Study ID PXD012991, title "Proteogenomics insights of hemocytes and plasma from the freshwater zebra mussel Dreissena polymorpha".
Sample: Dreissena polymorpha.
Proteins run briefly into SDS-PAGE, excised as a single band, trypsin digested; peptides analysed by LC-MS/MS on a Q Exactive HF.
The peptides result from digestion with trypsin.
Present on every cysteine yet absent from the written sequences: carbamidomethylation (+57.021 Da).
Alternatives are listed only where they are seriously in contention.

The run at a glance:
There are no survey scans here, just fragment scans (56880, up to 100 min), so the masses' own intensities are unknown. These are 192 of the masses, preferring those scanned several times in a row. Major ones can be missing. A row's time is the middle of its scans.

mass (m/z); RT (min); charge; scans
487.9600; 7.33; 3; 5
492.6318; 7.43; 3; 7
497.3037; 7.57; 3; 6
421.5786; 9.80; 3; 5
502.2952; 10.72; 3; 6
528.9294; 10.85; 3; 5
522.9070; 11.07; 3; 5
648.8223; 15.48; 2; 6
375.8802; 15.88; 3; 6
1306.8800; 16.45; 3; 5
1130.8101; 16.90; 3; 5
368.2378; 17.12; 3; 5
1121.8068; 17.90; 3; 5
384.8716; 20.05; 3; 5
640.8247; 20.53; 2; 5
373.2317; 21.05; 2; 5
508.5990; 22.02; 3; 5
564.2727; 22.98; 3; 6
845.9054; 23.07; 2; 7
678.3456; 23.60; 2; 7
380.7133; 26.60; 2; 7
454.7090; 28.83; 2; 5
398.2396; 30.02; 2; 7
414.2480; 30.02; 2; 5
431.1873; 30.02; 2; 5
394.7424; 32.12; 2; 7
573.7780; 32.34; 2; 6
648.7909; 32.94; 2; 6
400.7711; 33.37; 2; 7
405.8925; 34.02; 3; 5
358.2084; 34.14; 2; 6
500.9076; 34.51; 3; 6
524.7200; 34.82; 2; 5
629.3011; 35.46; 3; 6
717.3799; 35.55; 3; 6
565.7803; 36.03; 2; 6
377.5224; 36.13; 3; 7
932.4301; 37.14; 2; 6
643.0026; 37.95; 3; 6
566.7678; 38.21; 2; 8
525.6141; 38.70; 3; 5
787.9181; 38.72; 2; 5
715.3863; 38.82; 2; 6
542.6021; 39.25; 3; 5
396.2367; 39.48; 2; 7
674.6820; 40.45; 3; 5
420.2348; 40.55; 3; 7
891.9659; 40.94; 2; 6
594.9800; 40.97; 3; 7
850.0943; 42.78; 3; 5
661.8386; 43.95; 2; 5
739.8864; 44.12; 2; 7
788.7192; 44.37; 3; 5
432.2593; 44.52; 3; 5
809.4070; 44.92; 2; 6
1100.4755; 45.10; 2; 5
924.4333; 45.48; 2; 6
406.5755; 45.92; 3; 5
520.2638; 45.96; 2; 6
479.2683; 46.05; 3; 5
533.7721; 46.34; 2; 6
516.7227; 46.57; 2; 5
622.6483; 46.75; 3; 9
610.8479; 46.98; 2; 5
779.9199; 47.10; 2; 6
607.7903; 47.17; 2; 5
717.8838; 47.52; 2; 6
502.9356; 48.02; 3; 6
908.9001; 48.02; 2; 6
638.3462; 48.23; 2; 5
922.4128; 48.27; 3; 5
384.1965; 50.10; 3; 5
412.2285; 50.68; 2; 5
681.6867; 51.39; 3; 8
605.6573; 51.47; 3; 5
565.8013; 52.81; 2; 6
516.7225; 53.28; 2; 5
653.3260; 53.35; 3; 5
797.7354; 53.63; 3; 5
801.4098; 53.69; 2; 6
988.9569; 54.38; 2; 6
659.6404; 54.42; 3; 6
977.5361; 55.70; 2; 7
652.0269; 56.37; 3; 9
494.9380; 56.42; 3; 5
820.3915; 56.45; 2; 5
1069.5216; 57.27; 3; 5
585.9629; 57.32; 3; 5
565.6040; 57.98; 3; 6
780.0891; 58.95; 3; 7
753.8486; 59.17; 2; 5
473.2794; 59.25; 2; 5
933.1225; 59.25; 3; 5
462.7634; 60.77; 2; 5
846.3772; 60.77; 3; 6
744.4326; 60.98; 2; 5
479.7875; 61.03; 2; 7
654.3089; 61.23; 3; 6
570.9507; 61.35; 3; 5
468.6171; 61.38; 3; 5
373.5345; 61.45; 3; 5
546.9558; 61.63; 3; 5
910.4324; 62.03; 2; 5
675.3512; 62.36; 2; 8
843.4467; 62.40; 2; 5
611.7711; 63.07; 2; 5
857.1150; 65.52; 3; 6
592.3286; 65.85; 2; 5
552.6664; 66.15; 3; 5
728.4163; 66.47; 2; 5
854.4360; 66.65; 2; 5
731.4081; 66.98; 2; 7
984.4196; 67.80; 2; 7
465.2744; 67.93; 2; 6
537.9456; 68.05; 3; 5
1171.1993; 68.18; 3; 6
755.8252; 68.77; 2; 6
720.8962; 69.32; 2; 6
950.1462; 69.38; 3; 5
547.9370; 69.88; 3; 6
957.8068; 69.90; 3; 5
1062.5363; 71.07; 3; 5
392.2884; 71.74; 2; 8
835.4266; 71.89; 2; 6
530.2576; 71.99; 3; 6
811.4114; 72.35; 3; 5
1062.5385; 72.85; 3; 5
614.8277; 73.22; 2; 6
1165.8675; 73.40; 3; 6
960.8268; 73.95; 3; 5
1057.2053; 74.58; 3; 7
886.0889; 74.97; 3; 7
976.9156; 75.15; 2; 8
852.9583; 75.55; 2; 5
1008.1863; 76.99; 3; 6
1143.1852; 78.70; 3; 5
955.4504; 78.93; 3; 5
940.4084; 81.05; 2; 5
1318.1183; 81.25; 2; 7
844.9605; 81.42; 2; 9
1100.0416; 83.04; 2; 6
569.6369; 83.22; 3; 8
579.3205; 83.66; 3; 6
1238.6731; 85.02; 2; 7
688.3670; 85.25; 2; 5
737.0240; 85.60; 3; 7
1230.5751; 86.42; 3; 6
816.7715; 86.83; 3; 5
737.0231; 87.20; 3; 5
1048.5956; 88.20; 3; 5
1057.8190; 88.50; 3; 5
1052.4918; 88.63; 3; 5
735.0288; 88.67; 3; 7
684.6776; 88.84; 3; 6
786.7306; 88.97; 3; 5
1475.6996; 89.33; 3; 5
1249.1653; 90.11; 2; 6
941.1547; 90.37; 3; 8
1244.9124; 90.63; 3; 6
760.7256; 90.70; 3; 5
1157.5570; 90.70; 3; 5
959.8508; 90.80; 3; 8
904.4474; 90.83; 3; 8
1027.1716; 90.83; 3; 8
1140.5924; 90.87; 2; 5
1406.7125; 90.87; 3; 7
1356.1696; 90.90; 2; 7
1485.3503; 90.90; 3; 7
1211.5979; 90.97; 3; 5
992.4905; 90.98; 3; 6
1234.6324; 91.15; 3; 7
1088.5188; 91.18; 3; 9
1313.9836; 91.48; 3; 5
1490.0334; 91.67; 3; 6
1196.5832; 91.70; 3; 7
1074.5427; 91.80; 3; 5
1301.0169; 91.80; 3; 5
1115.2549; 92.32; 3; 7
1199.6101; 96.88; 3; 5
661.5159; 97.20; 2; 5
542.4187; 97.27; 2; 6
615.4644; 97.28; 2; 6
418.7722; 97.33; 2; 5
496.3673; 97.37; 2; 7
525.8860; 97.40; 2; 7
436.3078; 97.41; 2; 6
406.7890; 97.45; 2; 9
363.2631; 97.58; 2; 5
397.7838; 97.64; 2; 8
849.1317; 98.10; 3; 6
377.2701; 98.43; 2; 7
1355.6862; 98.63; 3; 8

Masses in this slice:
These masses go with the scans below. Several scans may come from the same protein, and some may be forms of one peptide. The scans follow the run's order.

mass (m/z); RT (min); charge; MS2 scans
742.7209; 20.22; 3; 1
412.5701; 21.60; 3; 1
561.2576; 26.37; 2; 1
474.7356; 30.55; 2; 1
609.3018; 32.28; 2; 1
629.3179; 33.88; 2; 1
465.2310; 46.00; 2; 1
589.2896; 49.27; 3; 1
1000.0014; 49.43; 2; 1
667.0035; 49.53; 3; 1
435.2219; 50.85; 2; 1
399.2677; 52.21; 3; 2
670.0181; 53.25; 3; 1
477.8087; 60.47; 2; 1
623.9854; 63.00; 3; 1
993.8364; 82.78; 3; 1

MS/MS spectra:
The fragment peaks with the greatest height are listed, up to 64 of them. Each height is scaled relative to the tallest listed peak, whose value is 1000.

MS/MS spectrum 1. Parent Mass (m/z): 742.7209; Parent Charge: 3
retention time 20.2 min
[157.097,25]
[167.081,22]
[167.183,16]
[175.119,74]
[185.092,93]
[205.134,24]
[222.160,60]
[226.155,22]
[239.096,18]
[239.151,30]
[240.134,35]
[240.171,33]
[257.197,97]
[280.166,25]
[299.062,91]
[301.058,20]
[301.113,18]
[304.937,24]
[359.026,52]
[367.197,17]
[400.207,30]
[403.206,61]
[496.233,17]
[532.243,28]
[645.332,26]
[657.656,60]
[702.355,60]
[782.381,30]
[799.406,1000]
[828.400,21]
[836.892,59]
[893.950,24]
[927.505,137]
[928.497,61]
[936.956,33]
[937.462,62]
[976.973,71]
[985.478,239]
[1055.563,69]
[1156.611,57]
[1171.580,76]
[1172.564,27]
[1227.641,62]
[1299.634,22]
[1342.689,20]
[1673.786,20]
Best hit: KKPSISENDATQKPGLENNR
Certainty: 0.99
Source protein: Protein kinase C (DPMN_093757, A0A9D4L651)
Explained peaks: 157.097 -> int PS-CO, 167.081 -> int PS-H2O, 175.119 -> y1, 185.092 -> int PS, 226.155 -> int KP, 240.171 -> b2-NH3, 257.197 -> b2, 301.113 -> int NDA, 400.207 -> y7++, 403.206 -> y3, 532.243 -> y4, 645.332 -> y5, 702.355 -> y6, 782.381 -> y7-NH3, 799.406 -> y7, 828.400 -> y15-NH3++, 836.892 -> y15++, 927.505 -> y8, 936.956 -> y17++, 937.462 -> y17++ 13C, 976.973 -> y18-NH3++, 985.478 -> y18++, 1055.563 -> y9, 1156.611 -> y10, 1171.580 -> b11, 1227.641 -> y11, 1299.634 -> b12, 1342.689 -> y12

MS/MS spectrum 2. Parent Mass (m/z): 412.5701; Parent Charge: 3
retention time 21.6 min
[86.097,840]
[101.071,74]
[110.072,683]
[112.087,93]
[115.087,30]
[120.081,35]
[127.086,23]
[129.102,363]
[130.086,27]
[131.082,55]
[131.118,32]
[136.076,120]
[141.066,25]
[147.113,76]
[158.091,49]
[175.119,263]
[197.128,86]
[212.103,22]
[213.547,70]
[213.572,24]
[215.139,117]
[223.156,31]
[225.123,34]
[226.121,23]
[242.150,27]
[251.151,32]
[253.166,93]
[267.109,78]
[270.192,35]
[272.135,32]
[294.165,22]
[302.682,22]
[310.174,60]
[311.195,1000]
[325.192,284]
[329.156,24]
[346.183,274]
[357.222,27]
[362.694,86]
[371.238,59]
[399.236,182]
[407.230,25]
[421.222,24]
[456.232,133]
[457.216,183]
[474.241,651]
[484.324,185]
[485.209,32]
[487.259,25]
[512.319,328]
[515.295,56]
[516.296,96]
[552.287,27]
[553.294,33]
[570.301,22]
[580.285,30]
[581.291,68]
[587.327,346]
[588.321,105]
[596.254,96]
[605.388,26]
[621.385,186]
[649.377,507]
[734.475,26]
Best hit: LRELHIQGNR
Certainty: 0.99
Source protein: Disease resistance R13L4/SHOC-2-like LRR domain-containing protein (DPMN_075627, A0A9D4BF28)
Explained peaks: 86.097 -> imm. L/I, 101.071 -> imm. Q, 110.072 -> imm. H, 112.087 -> imm. R-NH3, 127.086 -> b2-NH3++, 158.091 -> y1-NH3, 175.119 -> y1, 223.156 -> int LH-CO, 242.150 -> int IQ, 251.151 -> int LH, 253.166 -> b2-NH3, 270.192 -> b2, 272.135 -> y2-NH3, 294.165 -> y5++, 325.192 -> b5++, 329.156 -> y3-NH3, 346.183 -> y3, 362.694 -> y6++, 371.238 -> a3, 399.236 -> b3, 456.232 -> y4-H2O, 457.216 -> y4-NH3, 474.241 -> y4, 484.324 -> a4, 512.319 -> b4, 553.294 -> y9-NH3++, 570.301 -> y5-NH3, 587.327 -> y5, 621.385 -> a5, 649.377 -> b5

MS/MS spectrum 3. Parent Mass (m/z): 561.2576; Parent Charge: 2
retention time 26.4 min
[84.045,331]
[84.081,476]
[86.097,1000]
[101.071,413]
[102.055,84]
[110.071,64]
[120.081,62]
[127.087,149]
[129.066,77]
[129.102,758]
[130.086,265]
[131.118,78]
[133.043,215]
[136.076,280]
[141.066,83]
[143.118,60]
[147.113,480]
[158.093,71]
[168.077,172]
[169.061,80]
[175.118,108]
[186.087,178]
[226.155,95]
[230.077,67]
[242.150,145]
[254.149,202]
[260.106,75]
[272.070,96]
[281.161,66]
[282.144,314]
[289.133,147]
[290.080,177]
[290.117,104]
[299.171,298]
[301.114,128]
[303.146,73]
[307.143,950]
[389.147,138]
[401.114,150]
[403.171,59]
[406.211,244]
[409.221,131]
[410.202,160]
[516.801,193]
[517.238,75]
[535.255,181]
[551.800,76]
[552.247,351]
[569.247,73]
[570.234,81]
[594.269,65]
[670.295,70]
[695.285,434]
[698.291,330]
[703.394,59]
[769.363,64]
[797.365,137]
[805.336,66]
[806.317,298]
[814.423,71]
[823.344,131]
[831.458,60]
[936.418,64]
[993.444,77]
Best hit: QGLQCEVCK
Certainty: 0.99
Source protein: Protein kinase C (DPMN_093757, A0A9D4L651)
Explained peaks: 84.045 -> imm. E-H2O, 84.081 -> imm. K-NH3, 86.097 -> imm. L/I, 101.071 -> a1, 102.055 -> imm. E, 129.102 -> y1-H2O, 130.086 -> y1-NH3, 133.043 -> imm. C(cam), 147.113 -> y1, 158.093 -> a2, 168.077 -> b2-H2O, 169.061 -> b2-NH3, 186.087 -> b2, 242.150 -> int LQ, 260.106 -> int VC, 272.070 -> int CE-H2O, 281.161 -> b3-H2O, 282.144 -> b3-NH3, 289.133 -> y2-H2O, 290.080 -> int CE, 290.117 -> y2-NH3, 299.171 -> b3, 307.143 -> y2, 389.147 -> int CEV, 403.171 -> y6-H2O++, 406.211 -> y3, 409.221 -> b4-H2O, 410.202 -> b4-NH3, 517.238 -> y4-H2O, 535.255 -> y4, 552.247 -> p-H2O++, 569.247 -> b5-H2O, 570.234 -> b5-NH3, 695.285 -> y5, 698.291 -> b6-H2O, 797.365 -> b7-H2O, 805.336 -> y6-H2O, 806.317 -> y6-NH3, 823.344 -> y6, 936.418 -> y7, 993.444 -> y8

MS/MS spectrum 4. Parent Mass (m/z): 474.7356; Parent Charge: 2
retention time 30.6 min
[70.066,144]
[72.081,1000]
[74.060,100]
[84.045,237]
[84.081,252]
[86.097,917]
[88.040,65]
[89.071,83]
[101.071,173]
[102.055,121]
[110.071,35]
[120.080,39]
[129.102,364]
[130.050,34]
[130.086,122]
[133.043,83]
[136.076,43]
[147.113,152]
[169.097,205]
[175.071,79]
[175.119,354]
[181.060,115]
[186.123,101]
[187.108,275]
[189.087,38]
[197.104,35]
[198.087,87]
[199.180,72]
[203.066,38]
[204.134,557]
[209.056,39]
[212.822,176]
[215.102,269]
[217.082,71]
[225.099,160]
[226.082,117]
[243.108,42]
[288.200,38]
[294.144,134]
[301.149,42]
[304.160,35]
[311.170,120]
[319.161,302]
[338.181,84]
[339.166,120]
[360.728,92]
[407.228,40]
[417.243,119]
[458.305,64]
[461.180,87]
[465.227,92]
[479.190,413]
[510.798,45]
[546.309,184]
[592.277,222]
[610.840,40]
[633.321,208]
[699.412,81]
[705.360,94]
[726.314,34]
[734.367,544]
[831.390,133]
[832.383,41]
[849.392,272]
Best hit: VDTSELER
Certainty: 0.99
Source protein: Secretory carrier-associated membrane protein (DPMN_110234, A0A9D4KBR6)
Explained peaks: 72.081 -> imm. V, 74.060 -> imm. T, 84.045 -> imm. E-H2O, 86.097 -> imm. L/I, 88.040 -> imm. D, 102.055 -> imm. E, 175.119 -> y1, 187.108 -> a2, 215.102 -> b2, 304.160 -> y2, 417.243 -> y3, 633.321 -> y5, 734.367 -> y6, 831.390 -> y7-H2O, 849.392 -> y7

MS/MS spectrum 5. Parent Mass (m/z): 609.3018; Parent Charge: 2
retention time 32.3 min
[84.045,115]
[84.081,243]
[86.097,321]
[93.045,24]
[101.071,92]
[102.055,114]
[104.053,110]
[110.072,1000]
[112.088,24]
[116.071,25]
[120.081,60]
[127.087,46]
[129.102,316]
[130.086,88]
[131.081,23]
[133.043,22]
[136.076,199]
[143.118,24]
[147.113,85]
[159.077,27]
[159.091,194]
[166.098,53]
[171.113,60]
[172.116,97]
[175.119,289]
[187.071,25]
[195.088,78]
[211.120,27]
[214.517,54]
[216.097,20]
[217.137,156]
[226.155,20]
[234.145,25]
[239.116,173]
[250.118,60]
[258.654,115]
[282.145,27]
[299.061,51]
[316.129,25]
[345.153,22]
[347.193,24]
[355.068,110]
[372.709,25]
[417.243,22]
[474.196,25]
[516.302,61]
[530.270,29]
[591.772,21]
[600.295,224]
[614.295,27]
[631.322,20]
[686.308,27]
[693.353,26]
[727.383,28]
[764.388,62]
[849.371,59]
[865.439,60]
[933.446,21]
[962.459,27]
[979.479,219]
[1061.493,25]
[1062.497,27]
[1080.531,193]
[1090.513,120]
Best hit: HTNTAFELER
Certainty: 0.99
Source protein: G-protein coupled receptors family 1 profile domain-containing protein (DPMN_120229, A0A9D4JRW5)
Explained peaks: 84.045 -> imm. E-H2O, 86.097 -> imm. L/I, 102.055 -> imm. E, 110.072 -> imm. H, 112.088 -> imm. R-NH3, 120.081 -> imm. F, 175.119 -> y1, 211.120 -> a2, 216.097 -> int TN, 239.116 -> b2, 417.243 -> y3, 600.295 -> p-H2O++, 693.353 -> y5, 764.388 -> y6, 865.439 -> y7, 962.459 -> y8-NH3, 979.479 -> y8, 1080.531 -> y9

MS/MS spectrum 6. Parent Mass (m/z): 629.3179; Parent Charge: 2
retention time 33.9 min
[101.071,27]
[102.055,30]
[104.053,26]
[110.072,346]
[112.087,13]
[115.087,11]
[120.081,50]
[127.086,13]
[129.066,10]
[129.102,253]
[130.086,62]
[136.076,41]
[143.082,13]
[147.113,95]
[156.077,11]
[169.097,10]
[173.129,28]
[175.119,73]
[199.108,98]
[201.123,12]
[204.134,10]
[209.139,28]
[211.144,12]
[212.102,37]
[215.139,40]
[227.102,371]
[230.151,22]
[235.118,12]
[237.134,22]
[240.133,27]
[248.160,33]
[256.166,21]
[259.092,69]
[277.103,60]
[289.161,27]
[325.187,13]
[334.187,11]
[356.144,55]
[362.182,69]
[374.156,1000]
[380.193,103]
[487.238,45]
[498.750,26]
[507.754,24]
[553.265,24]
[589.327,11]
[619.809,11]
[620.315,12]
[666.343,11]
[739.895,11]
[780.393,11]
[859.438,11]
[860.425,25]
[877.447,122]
Best hit: EIHPNISSMTK at M+1
Certainty: 0.99
Source protein: Disease resistance R13L4/SHOC-2-like LRR domain-containing protein (DPMN_075627, A0A9D4BF28)
Explained peaks: 102.055 -> a1, 104.053 -> imm. M, 110.072 -> imm. H, 129.102 -> y1-H2O, 130.086 -> y1-NH3, 147.113 -> y1, 215.139 -> a2, 230.151 -> y2-H2O, 248.160 -> y2, 325.187 -> int PNI, 362.182 -> b3-H2O, 380.193 -> b3, 498.750 -> y9-H2O++, 507.754 -> y9++, 553.265 -> y5, 619.809 -> p-H2O++, 620.315 -> p-H2O++ 13C, 666.343 -> y6, 780.393 -> y7, 859.438 -> y8-H2O, 860.425 -> b8-H2O, 877.447 -> y8

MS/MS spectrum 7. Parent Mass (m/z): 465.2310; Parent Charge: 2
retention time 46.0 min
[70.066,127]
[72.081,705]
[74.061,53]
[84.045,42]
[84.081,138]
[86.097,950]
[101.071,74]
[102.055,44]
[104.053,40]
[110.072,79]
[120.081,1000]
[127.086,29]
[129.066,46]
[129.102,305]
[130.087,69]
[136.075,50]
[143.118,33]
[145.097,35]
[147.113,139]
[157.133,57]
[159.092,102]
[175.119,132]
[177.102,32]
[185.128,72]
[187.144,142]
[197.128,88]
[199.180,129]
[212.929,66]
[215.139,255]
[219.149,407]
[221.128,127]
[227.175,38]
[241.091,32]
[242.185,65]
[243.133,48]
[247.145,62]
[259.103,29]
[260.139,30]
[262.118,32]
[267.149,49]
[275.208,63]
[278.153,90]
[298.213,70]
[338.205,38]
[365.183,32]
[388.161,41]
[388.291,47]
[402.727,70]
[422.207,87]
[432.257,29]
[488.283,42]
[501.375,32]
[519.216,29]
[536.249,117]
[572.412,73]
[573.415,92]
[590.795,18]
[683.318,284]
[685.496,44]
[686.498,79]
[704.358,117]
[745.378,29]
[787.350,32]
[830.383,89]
Best hit: VFFNGSMK
Certainty: 0.99
Source protein: Protein kinase C (DPMN_093757, A0A9D4L651)
Explained peaks: 72.081 -> imm. V, 84.081 -> imm. K-NH3, 104.053 -> imm. M, 120.081 -> imm. F, 129.102 -> y1-H2O, 130.087 -> y1-NH3, 147.113 -> y1, 219.149 -> a2, 241.091 -> int NGS-H2O, 247.145 -> b2, 259.103 -> int NGS, 262.118 -> int FN, 278.153 -> y2, 365.183 -> y3, 422.207 -> y4, 536.249 -> y5, 683.318 -> y6, 830.383 -> y7
Another precursor seems to contribute: EIIALLKK (2+), giving 243.133 -> b2, 275.208 -> y2, 388.291 -> y3, 501.375 -> y4, 572.412 -> y5, 685.496 -> y6

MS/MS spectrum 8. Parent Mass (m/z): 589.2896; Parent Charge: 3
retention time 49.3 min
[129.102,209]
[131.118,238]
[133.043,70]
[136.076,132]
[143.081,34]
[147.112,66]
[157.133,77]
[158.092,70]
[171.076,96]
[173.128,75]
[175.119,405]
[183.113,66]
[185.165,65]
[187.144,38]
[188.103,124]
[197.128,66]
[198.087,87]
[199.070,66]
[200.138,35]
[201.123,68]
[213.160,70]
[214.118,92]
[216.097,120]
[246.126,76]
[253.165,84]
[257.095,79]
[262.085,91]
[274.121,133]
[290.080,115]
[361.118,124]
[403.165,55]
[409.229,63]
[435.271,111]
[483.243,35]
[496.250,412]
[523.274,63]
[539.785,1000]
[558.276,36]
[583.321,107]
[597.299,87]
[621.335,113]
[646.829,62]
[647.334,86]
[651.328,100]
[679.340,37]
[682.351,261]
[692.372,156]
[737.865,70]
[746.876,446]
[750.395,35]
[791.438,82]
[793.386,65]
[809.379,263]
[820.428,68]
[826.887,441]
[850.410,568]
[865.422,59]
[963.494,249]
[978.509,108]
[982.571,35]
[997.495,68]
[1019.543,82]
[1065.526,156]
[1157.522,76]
Best hit: ICEAVDLRPTDYSAR
Certainty: 0.99
Source protein: Protein kinase C (DPMN_093757, A0A9D4L651)
Explained peaks: 133.043 -> imm. C(cam), 136.076 -> imm. Y, 158.092 -> y1-NH3, 175.119 -> y1, 246.126 -> a2, 262.085 -> int CE-CO, 274.121 -> b2, 290.080 -> int CE, 361.118 -> int CEA, 403.165 -> b3, 483.243 -> y8++, 496.250 -> y4, 539.785 -> y9++, 597.299 -> y10++, 646.829 -> y11++, 647.334 -> y11++ 13C, 682.351 -> y12++, 737.865 -> y13-H2O++, 746.876 -> y13++, 809.379 -> y7, 826.887 -> y14++

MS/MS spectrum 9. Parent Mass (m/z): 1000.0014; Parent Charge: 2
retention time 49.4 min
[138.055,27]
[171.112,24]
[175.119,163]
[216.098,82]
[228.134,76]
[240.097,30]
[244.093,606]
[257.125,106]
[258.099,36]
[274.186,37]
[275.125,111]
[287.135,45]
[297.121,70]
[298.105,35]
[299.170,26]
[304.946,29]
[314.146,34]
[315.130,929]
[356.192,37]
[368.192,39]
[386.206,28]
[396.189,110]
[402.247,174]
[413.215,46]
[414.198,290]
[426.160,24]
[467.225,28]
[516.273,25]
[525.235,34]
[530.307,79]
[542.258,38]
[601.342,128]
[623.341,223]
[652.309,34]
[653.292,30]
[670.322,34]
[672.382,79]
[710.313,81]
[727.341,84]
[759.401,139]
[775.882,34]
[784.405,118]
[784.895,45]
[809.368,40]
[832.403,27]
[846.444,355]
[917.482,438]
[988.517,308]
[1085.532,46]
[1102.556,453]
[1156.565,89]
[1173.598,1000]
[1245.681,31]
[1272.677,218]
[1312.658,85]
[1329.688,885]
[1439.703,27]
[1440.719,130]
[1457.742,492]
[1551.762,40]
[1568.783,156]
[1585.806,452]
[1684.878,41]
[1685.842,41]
Best hit: NEAVQQGVANAASSAAQGAVR
Certainty: 0.99
Source protein: Secretory carrier-associated membrane protein (DPMN_110234, A0A9D4KBR6)
Explained peaks: 171.112 -> int AV, 175.119 -> y1, 216.098 -> a2, 228.134 -> int VQ, 244.093 -> b2, 257.125 -> int QQ, 274.186 -> y2, 287.135 -> a3, 297.121 -> b3-H2O, 298.105 -> b3-NH3, 299.170 -> int AVQ, 314.146 -> int QQG, 315.130 -> b3, 356.192 -> int VQQ, 386.206 -> a4, 396.189 -> b4-H2O, 402.247 -> y4, 413.215 -> int VQQG, 414.198 -> b4, 525.235 -> b5-NH3, 530.307 -> y5, 542.258 -> b5, 601.342 -> y6, 652.309 -> b6-H2O, 653.292 -> b6-NH3, 670.322 -> b6, 672.382 -> y7, 710.313 -> b7-NH3, 727.341 -> b7, 784.405 -> y17-H2O++, 784.895 -> y17-NH3++, 846.444 -> y9, 917.482 -> y10, 988.517 -> y11, 1085.532 -> y12-NH3, 1102.556 -> y12, 1156.565 -> y13-NH3, 1173.598 -> y13, 1272.677 -> y14, 1312.658 -> y15-NH3, 1329.688 -> y15, 1440.719 -> y16-NH3, 1457.742 -> y16, 1568.783 -> y17-NH3, 1585.806 -> y17, 1684.878 -> y18

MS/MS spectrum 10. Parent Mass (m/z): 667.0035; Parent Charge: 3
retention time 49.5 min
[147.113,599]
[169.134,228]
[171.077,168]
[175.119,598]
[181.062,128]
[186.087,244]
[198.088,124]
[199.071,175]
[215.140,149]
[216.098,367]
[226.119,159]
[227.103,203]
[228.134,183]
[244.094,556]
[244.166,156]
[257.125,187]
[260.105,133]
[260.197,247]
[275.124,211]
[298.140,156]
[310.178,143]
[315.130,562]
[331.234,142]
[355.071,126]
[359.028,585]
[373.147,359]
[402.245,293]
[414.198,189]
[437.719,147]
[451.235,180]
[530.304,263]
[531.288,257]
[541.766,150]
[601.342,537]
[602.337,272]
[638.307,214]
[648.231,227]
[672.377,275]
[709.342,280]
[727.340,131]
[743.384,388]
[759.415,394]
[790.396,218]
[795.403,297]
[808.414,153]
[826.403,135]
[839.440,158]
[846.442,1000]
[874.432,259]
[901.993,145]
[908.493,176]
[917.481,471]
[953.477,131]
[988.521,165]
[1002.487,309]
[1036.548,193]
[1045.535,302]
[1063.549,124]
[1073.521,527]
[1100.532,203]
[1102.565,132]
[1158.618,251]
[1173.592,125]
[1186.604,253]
Same neutral mass as scan 9, in a different charge state and at about the same time. Shared peaks include that scan's y5, y6, y7, y9, y10, y11, y12 and y13.
Best hit: NEAVQQGVANAASSAAQGAVR
Certainty: 0.99
Source protein: Secretory carrier-associated membrane protein (DPMN_110234, A0A9D4KBR6)
Explained peaks: 175.119 -> y1, 216.098 -> a2, 228.134 -> int GVA, 244.094 -> b2, 257.125 -> int ANA, 315.130 -> b3, 402.245 -> y4, 414.198 -> b4, 530.304 -> y5, 601.342 -> y6, 672.377 -> y7, 727.340 -> b7, 759.415 -> y8, 826.403 -> b8, 846.442 -> y9, 917.481 -> y10, 988.521 -> y11, 1102.565 -> y12, 1173.592 -> y13
Another precursor seems to contribute: LRMEVNMQALK (2+), giving 147.113 -> y1, 260.197 -> y2, 331.234 -> y3, 743.384 -> b6, 874.432 -> b7, 1002.487 -> b8, 1073.521 -> b9, 1186.604 -> b10

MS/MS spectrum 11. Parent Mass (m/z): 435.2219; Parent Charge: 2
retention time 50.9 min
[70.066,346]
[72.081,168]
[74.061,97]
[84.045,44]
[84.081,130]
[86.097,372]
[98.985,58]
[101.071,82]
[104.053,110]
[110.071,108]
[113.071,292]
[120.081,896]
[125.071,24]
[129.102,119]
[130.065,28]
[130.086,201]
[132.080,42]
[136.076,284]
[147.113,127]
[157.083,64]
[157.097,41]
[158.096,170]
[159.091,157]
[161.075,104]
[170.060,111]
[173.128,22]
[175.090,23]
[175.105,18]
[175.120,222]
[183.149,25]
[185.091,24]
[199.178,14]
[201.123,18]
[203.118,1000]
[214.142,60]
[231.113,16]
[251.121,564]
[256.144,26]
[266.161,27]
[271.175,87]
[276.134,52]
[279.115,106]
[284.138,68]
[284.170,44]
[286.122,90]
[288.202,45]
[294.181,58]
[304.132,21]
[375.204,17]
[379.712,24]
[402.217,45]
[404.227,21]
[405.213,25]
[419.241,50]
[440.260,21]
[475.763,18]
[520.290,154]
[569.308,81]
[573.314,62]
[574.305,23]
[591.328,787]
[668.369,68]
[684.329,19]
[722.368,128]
Best hit: FMATMLR
Certainty: 0.99
Source protein: Protein kinase C (DPMN_093757, A0A9D4L651)
Explained peaks: 74.061 -> imm. T, 86.097 -> imm. L/I, 104.053 -> imm. M, 120.081 -> imm. F, 175.120 -> y1, 251.121 -> a2, 271.175 -> y2-NH3, 279.115 -> b2, 286.122 -> int MAT-H2O, 288.202 -> y2, 304.132 -> int MAT, 402.217 -> y3-NH3, 419.241 -> y3, 520.290 -> y4, 573.314 -> y5-H2O, 574.305 -> y5-NH3, 591.328 -> y5, 722.368 -> y6

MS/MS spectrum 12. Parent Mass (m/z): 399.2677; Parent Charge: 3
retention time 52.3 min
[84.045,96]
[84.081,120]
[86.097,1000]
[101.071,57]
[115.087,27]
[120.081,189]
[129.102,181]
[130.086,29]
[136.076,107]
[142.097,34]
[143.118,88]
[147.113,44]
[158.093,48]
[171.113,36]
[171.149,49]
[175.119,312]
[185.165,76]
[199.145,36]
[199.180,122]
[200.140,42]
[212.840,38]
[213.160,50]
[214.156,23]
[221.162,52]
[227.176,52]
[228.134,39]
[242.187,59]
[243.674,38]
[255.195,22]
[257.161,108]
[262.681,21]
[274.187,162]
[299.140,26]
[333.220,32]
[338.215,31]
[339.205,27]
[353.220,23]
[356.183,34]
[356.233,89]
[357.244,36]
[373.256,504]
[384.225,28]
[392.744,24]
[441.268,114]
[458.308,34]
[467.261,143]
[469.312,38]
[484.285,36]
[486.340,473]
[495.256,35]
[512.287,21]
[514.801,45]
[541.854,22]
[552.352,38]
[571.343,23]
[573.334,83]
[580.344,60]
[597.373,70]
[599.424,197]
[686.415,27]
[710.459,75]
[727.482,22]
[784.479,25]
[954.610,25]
Best hit: LKNLQILVVR
Certainty: 0.99
Source protein: Disease resistance R13L4/SHOC-2-like LRR domain-containing protein (DPMN_075627, A0A9D4BF28)
Explained peaks: 84.045 -> imm. Q-NH3, 84.081 -> imm. K-NH3, 86.097 -> imm. L/I, 101.071 -> imm. Q, 158.093 -> y1-NH3, 171.149 -> int VV-CO, 175.119 -> y1, 185.165 -> int LV-CO, 199.145 -> int VV, 199.180 -> int IL-CO, 200.140 -> int NL-CO, 213.160 -> int LV, 227.176 -> int IL, 228.134 -> int NL, 242.187 -> b2, 243.674 -> y4++, 257.161 -> y2-NH3, 274.187 -> y2, 338.215 -> b3-H2O, 339.205 -> b3-NH3, 356.233 -> b3, 373.256 -> y3, 469.312 -> b4, 484.285 -> int KNLQ, 486.340 -> y4, 541.854 -> y9++, 580.344 -> b5-NH3, 597.373 -> b5, 599.424 -> y5, 710.459 -> b6, 727.482 -> y6, 954.610 -> y8

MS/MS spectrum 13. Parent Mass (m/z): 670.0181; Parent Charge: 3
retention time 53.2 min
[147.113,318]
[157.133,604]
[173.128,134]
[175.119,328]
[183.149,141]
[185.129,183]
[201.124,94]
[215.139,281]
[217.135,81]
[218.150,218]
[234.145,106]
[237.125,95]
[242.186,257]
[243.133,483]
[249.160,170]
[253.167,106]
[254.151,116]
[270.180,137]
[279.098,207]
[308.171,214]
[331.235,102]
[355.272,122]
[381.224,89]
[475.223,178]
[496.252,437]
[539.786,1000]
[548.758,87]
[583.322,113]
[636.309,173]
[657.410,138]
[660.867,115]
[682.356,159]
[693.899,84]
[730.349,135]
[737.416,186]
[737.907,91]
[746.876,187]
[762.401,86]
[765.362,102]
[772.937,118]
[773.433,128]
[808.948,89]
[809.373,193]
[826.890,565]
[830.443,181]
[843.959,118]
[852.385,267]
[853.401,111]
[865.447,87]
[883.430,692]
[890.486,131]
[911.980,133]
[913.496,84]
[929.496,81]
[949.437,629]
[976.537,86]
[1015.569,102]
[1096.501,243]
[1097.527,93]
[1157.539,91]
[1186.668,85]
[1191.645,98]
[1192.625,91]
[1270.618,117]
Best hit: LKICEAVDLRPTDYSAR at M+1
Certainty: 0.99
Source protein: Protein kinase C (DPMN_093757, A0A9D4L651)
Explained peaks: 175.119 -> y1, 242.186 -> b2, 355.272 -> b3, 496.252 -> y4, 539.786 -> y9++, 682.356 -> y12++, 746.876 -> y13++, 809.373 -> y7, 826.890 -> y14++, 883.430 -> y15++

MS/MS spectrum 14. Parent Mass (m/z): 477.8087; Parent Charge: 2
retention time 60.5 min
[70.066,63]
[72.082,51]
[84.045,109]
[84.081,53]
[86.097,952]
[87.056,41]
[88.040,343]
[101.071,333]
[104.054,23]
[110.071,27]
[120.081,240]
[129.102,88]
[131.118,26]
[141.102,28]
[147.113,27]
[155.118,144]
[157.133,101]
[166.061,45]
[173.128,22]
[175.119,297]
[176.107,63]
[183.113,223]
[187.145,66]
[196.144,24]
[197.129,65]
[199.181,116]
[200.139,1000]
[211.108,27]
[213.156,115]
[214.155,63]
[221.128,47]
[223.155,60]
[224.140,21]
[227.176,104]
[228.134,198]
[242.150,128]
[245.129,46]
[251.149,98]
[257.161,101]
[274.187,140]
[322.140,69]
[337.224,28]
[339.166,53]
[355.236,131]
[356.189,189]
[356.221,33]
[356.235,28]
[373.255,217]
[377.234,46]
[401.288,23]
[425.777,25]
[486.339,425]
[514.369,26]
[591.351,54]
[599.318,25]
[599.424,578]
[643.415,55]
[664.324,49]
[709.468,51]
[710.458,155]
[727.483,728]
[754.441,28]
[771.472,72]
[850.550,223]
Relative to scan 12, this peptide measures about 241.18 Da lighter. The peaks in common include that scan's y1, y2, y3, y4, y5 and y6. Shifted by that mass: scan 12's b4 to 228.134 (b2 here), b5 to 356.189 (b3 here).
Best hit: NLQILVVR
Certainty: 0.99
Source protein: Disease resistance R13L4/SHOC-2-like LRR domain-containing protein (DPMN_075627, A0A9D4BF28)
Explained peaks: 72.082 -> imm. V, 84.045 -> imm. Q-NH3, 86.097 -> imm. L/I, 87.056 -> a1, 101.071 -> imm. Q, 175.119 -> y1, 199.181 -> int IL-CO, 200.139 -> a2, 211.108 -> b2-NH3, 214.155 -> int LQ-CO, 227.176 -> int IL, 228.134 -> b2, 242.150 -> int LQ, 257.161 -> y2-NH3, 274.187 -> y2, 339.166 -> b3-NH3, 355.236 -> int LQI, 356.189 -> b3, 373.255 -> y3, 486.339 -> y4, 599.424 -> y5, 710.458 -> y6-NH3, 727.483 -> y6

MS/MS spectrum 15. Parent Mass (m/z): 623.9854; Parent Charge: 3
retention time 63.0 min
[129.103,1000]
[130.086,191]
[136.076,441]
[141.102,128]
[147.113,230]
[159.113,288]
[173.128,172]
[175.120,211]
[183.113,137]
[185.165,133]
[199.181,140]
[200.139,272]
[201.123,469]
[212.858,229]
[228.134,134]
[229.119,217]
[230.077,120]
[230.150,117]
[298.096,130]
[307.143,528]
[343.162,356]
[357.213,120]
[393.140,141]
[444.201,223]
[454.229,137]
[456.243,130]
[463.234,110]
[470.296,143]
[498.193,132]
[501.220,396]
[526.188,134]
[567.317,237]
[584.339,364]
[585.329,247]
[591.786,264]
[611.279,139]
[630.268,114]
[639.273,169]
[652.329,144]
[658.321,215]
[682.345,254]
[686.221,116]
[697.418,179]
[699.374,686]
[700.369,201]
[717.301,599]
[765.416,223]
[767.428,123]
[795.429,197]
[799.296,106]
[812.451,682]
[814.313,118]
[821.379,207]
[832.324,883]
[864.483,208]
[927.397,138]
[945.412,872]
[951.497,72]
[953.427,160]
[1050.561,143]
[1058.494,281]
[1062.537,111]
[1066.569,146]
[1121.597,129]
Best hit: DLKLDNILLDSEGHCK
Certainty: 0.99
Source protein: Protein kinase C (DPMN_093757, A0A9D4L651)
Explained peaks: 129.103 -> y1-H2O, 130.086 -> y1-NH3, 147.113 -> y1, 200.139 -> int NI-CO, 201.123 -> a2, 228.134 -> int NI, 229.119 -> b2, 230.077 -> int DN, 298.096 -> int HC, 307.143 -> y2, 343.162 -> int LDN, 357.213 -> b3, 444.201 -> y3, 456.243 -> int LDNI, 470.296 -> b4, 501.220 -> y4, 567.317 -> b5-H2O, 585.329 -> b5, 630.268 -> y5, 682.345 -> b6-NH3, 699.374 -> b6, 717.301 -> y6, 795.429 -> b7-NH3, 812.451 -> b7, 814.313 -> y7-H2O, 832.324 -> y7, 927.397 -> y8-H2O, 945.412 -> y8, 1058.494 -> y9

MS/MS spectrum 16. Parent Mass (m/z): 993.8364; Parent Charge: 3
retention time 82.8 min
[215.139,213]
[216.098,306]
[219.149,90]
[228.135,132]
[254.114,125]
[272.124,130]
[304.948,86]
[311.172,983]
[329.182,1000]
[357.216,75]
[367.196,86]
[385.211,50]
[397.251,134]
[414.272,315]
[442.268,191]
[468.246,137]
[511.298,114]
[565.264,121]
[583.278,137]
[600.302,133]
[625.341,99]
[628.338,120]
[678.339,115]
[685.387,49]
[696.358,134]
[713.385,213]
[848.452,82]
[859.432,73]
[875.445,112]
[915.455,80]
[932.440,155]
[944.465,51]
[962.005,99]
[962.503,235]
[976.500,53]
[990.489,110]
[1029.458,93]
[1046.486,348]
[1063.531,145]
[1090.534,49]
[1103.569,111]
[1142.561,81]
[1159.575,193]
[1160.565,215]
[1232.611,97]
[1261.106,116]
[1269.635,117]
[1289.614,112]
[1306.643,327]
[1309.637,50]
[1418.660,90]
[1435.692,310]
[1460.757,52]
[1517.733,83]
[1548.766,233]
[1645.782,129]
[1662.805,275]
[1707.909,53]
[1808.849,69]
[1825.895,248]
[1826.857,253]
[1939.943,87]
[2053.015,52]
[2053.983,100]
Best hit: ITNIPSSLTNLYNLEFLNCFNNHIK
Certainty: 0.99
Source protein: Disease resistance R13L4/SHOC-2-like LRR domain-containing protein (DPMN_075627, A0A9D4BF28)
Explained peaks: 215.139 -> b2, 216.098 -> int TN, 228.135 -> int NI, 254.114 -> int PSS-H2O, 272.124 -> int PSS, 311.172 -> b3-H2O, 329.182 -> b3, 385.211 -> int IPSS, 397.251 -> y3, 414.272 -> a4, 442.268 -> b4, 511.298 -> y4, 600.302 -> int PSSLTN, 625.341 -> y5, 685.387 -> a7, 696.358 -> b7-NH3, 713.385 -> b7, 932.440 -> y7, 1029.458 -> y8-NH3, 1046.486 -> y8, 1142.561 -> y9-NH3, 1159.575 -> y9, 1261.106 -> y21-NH3++, 1269.635 -> y21++, 1289.614 -> y10-NH3, 1306.643 -> y10, 1418.660 -> y11-NH3, 1435.692 -> y11, 1548.766 -> y12, 1645.782 -> y13-NH3, 1662.805 -> y13, 1808.849 -> y14-NH3, 1825.895 -> y14, 2053.015 -> y16

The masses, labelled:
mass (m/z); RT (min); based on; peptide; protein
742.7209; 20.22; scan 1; KKPSISENDATQKPGLENNR; Protein kinase C (A0A9D4L651)
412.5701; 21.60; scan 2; LRELHIQGNR; Disease resistance R13L4/SHOC-2-like LRR domain-containing protein (A0A9D4BF28)
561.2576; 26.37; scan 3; QGLQCEVCK; Protein kinase C (A0A9D4L651)
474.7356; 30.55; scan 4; VDTSELER; Secretory carrier-associated membrane protein (A0A9D4KBR6)
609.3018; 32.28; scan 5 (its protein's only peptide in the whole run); HTNTAFELER; G-protein coupled receptors family 1 profile domain-containing protein (A0A9D4JRW5) (rests on one peptide)
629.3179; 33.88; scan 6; EIHPNISSMTK at M+1; Disease resistance R13L4/SHOC-2-like LRR domain-containing protein (A0A9D4BF28)
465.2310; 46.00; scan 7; VFFNGSMK; Protein kinase C (A0A9D4L651)
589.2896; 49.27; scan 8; ICEAVDLRPTDYSAR; Protein kinase C (A0A9D4L651)
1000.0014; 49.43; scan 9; NEAVQQGVANAASSAAQGAVR; Secretory carrier-associated membrane protein (A0A9D4KBR6)
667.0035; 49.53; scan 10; NEAVQQGVANAASSAAQGAVR; Secretory carrier-associated membrane protein (A0A9D4KBR6)
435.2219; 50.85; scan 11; FMATMLR; Protein kinase C (A0A9D4L651)
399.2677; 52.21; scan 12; LKNLQILVVR; Disease resistance R13L4/SHOC-2-like LRR domain-containing protein (A0A9D4BF28)
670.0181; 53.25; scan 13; LKICEAVDLRPTDYSAR at M+1; Protein kinase C (A0A9D4L651)
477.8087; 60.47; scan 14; NLQILVVR; Disease resistance R13L4/SHOC-2-like LRR domain-containing protein (A0A9D4BF28)
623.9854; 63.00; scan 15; DLKLDNILLDSEGHCK; Protein kinase C (A0A9D4L651)
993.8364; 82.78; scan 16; ITNIPSSLTNLYNLEFLNCFNNHIK; Disease resistance R13L4/SHOC-2-like LRR domain-containing protein (A0A9D4BF28)

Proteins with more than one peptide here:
- Scans 1, 3, 7, 8, 11, 13 and 15: 7 peptides of Protein kinase C (DPMN_093757, A0A9D4L651). These scans cover residues 2-26, 171-177, 269-277, 319-338 and 510-525 of its 729 residues.
- Scans 2, 6, 12, 14 and 16: 5 peptides of Disease resistance R13L4/SHOC-2-like LRR domain-containing protein (DPMN_075627, A0A9D4BF28). These scans cover residues 51-86, 155-164 and 181-190 of its 270 residues.
- Scans 4, 9 and 10: 2 peptides of Secretory carrier-associated membrane protein (DPMN_110234, A0A9D4KBR6). These scans cover residues 83-90 and 310-330 of its 341 residues.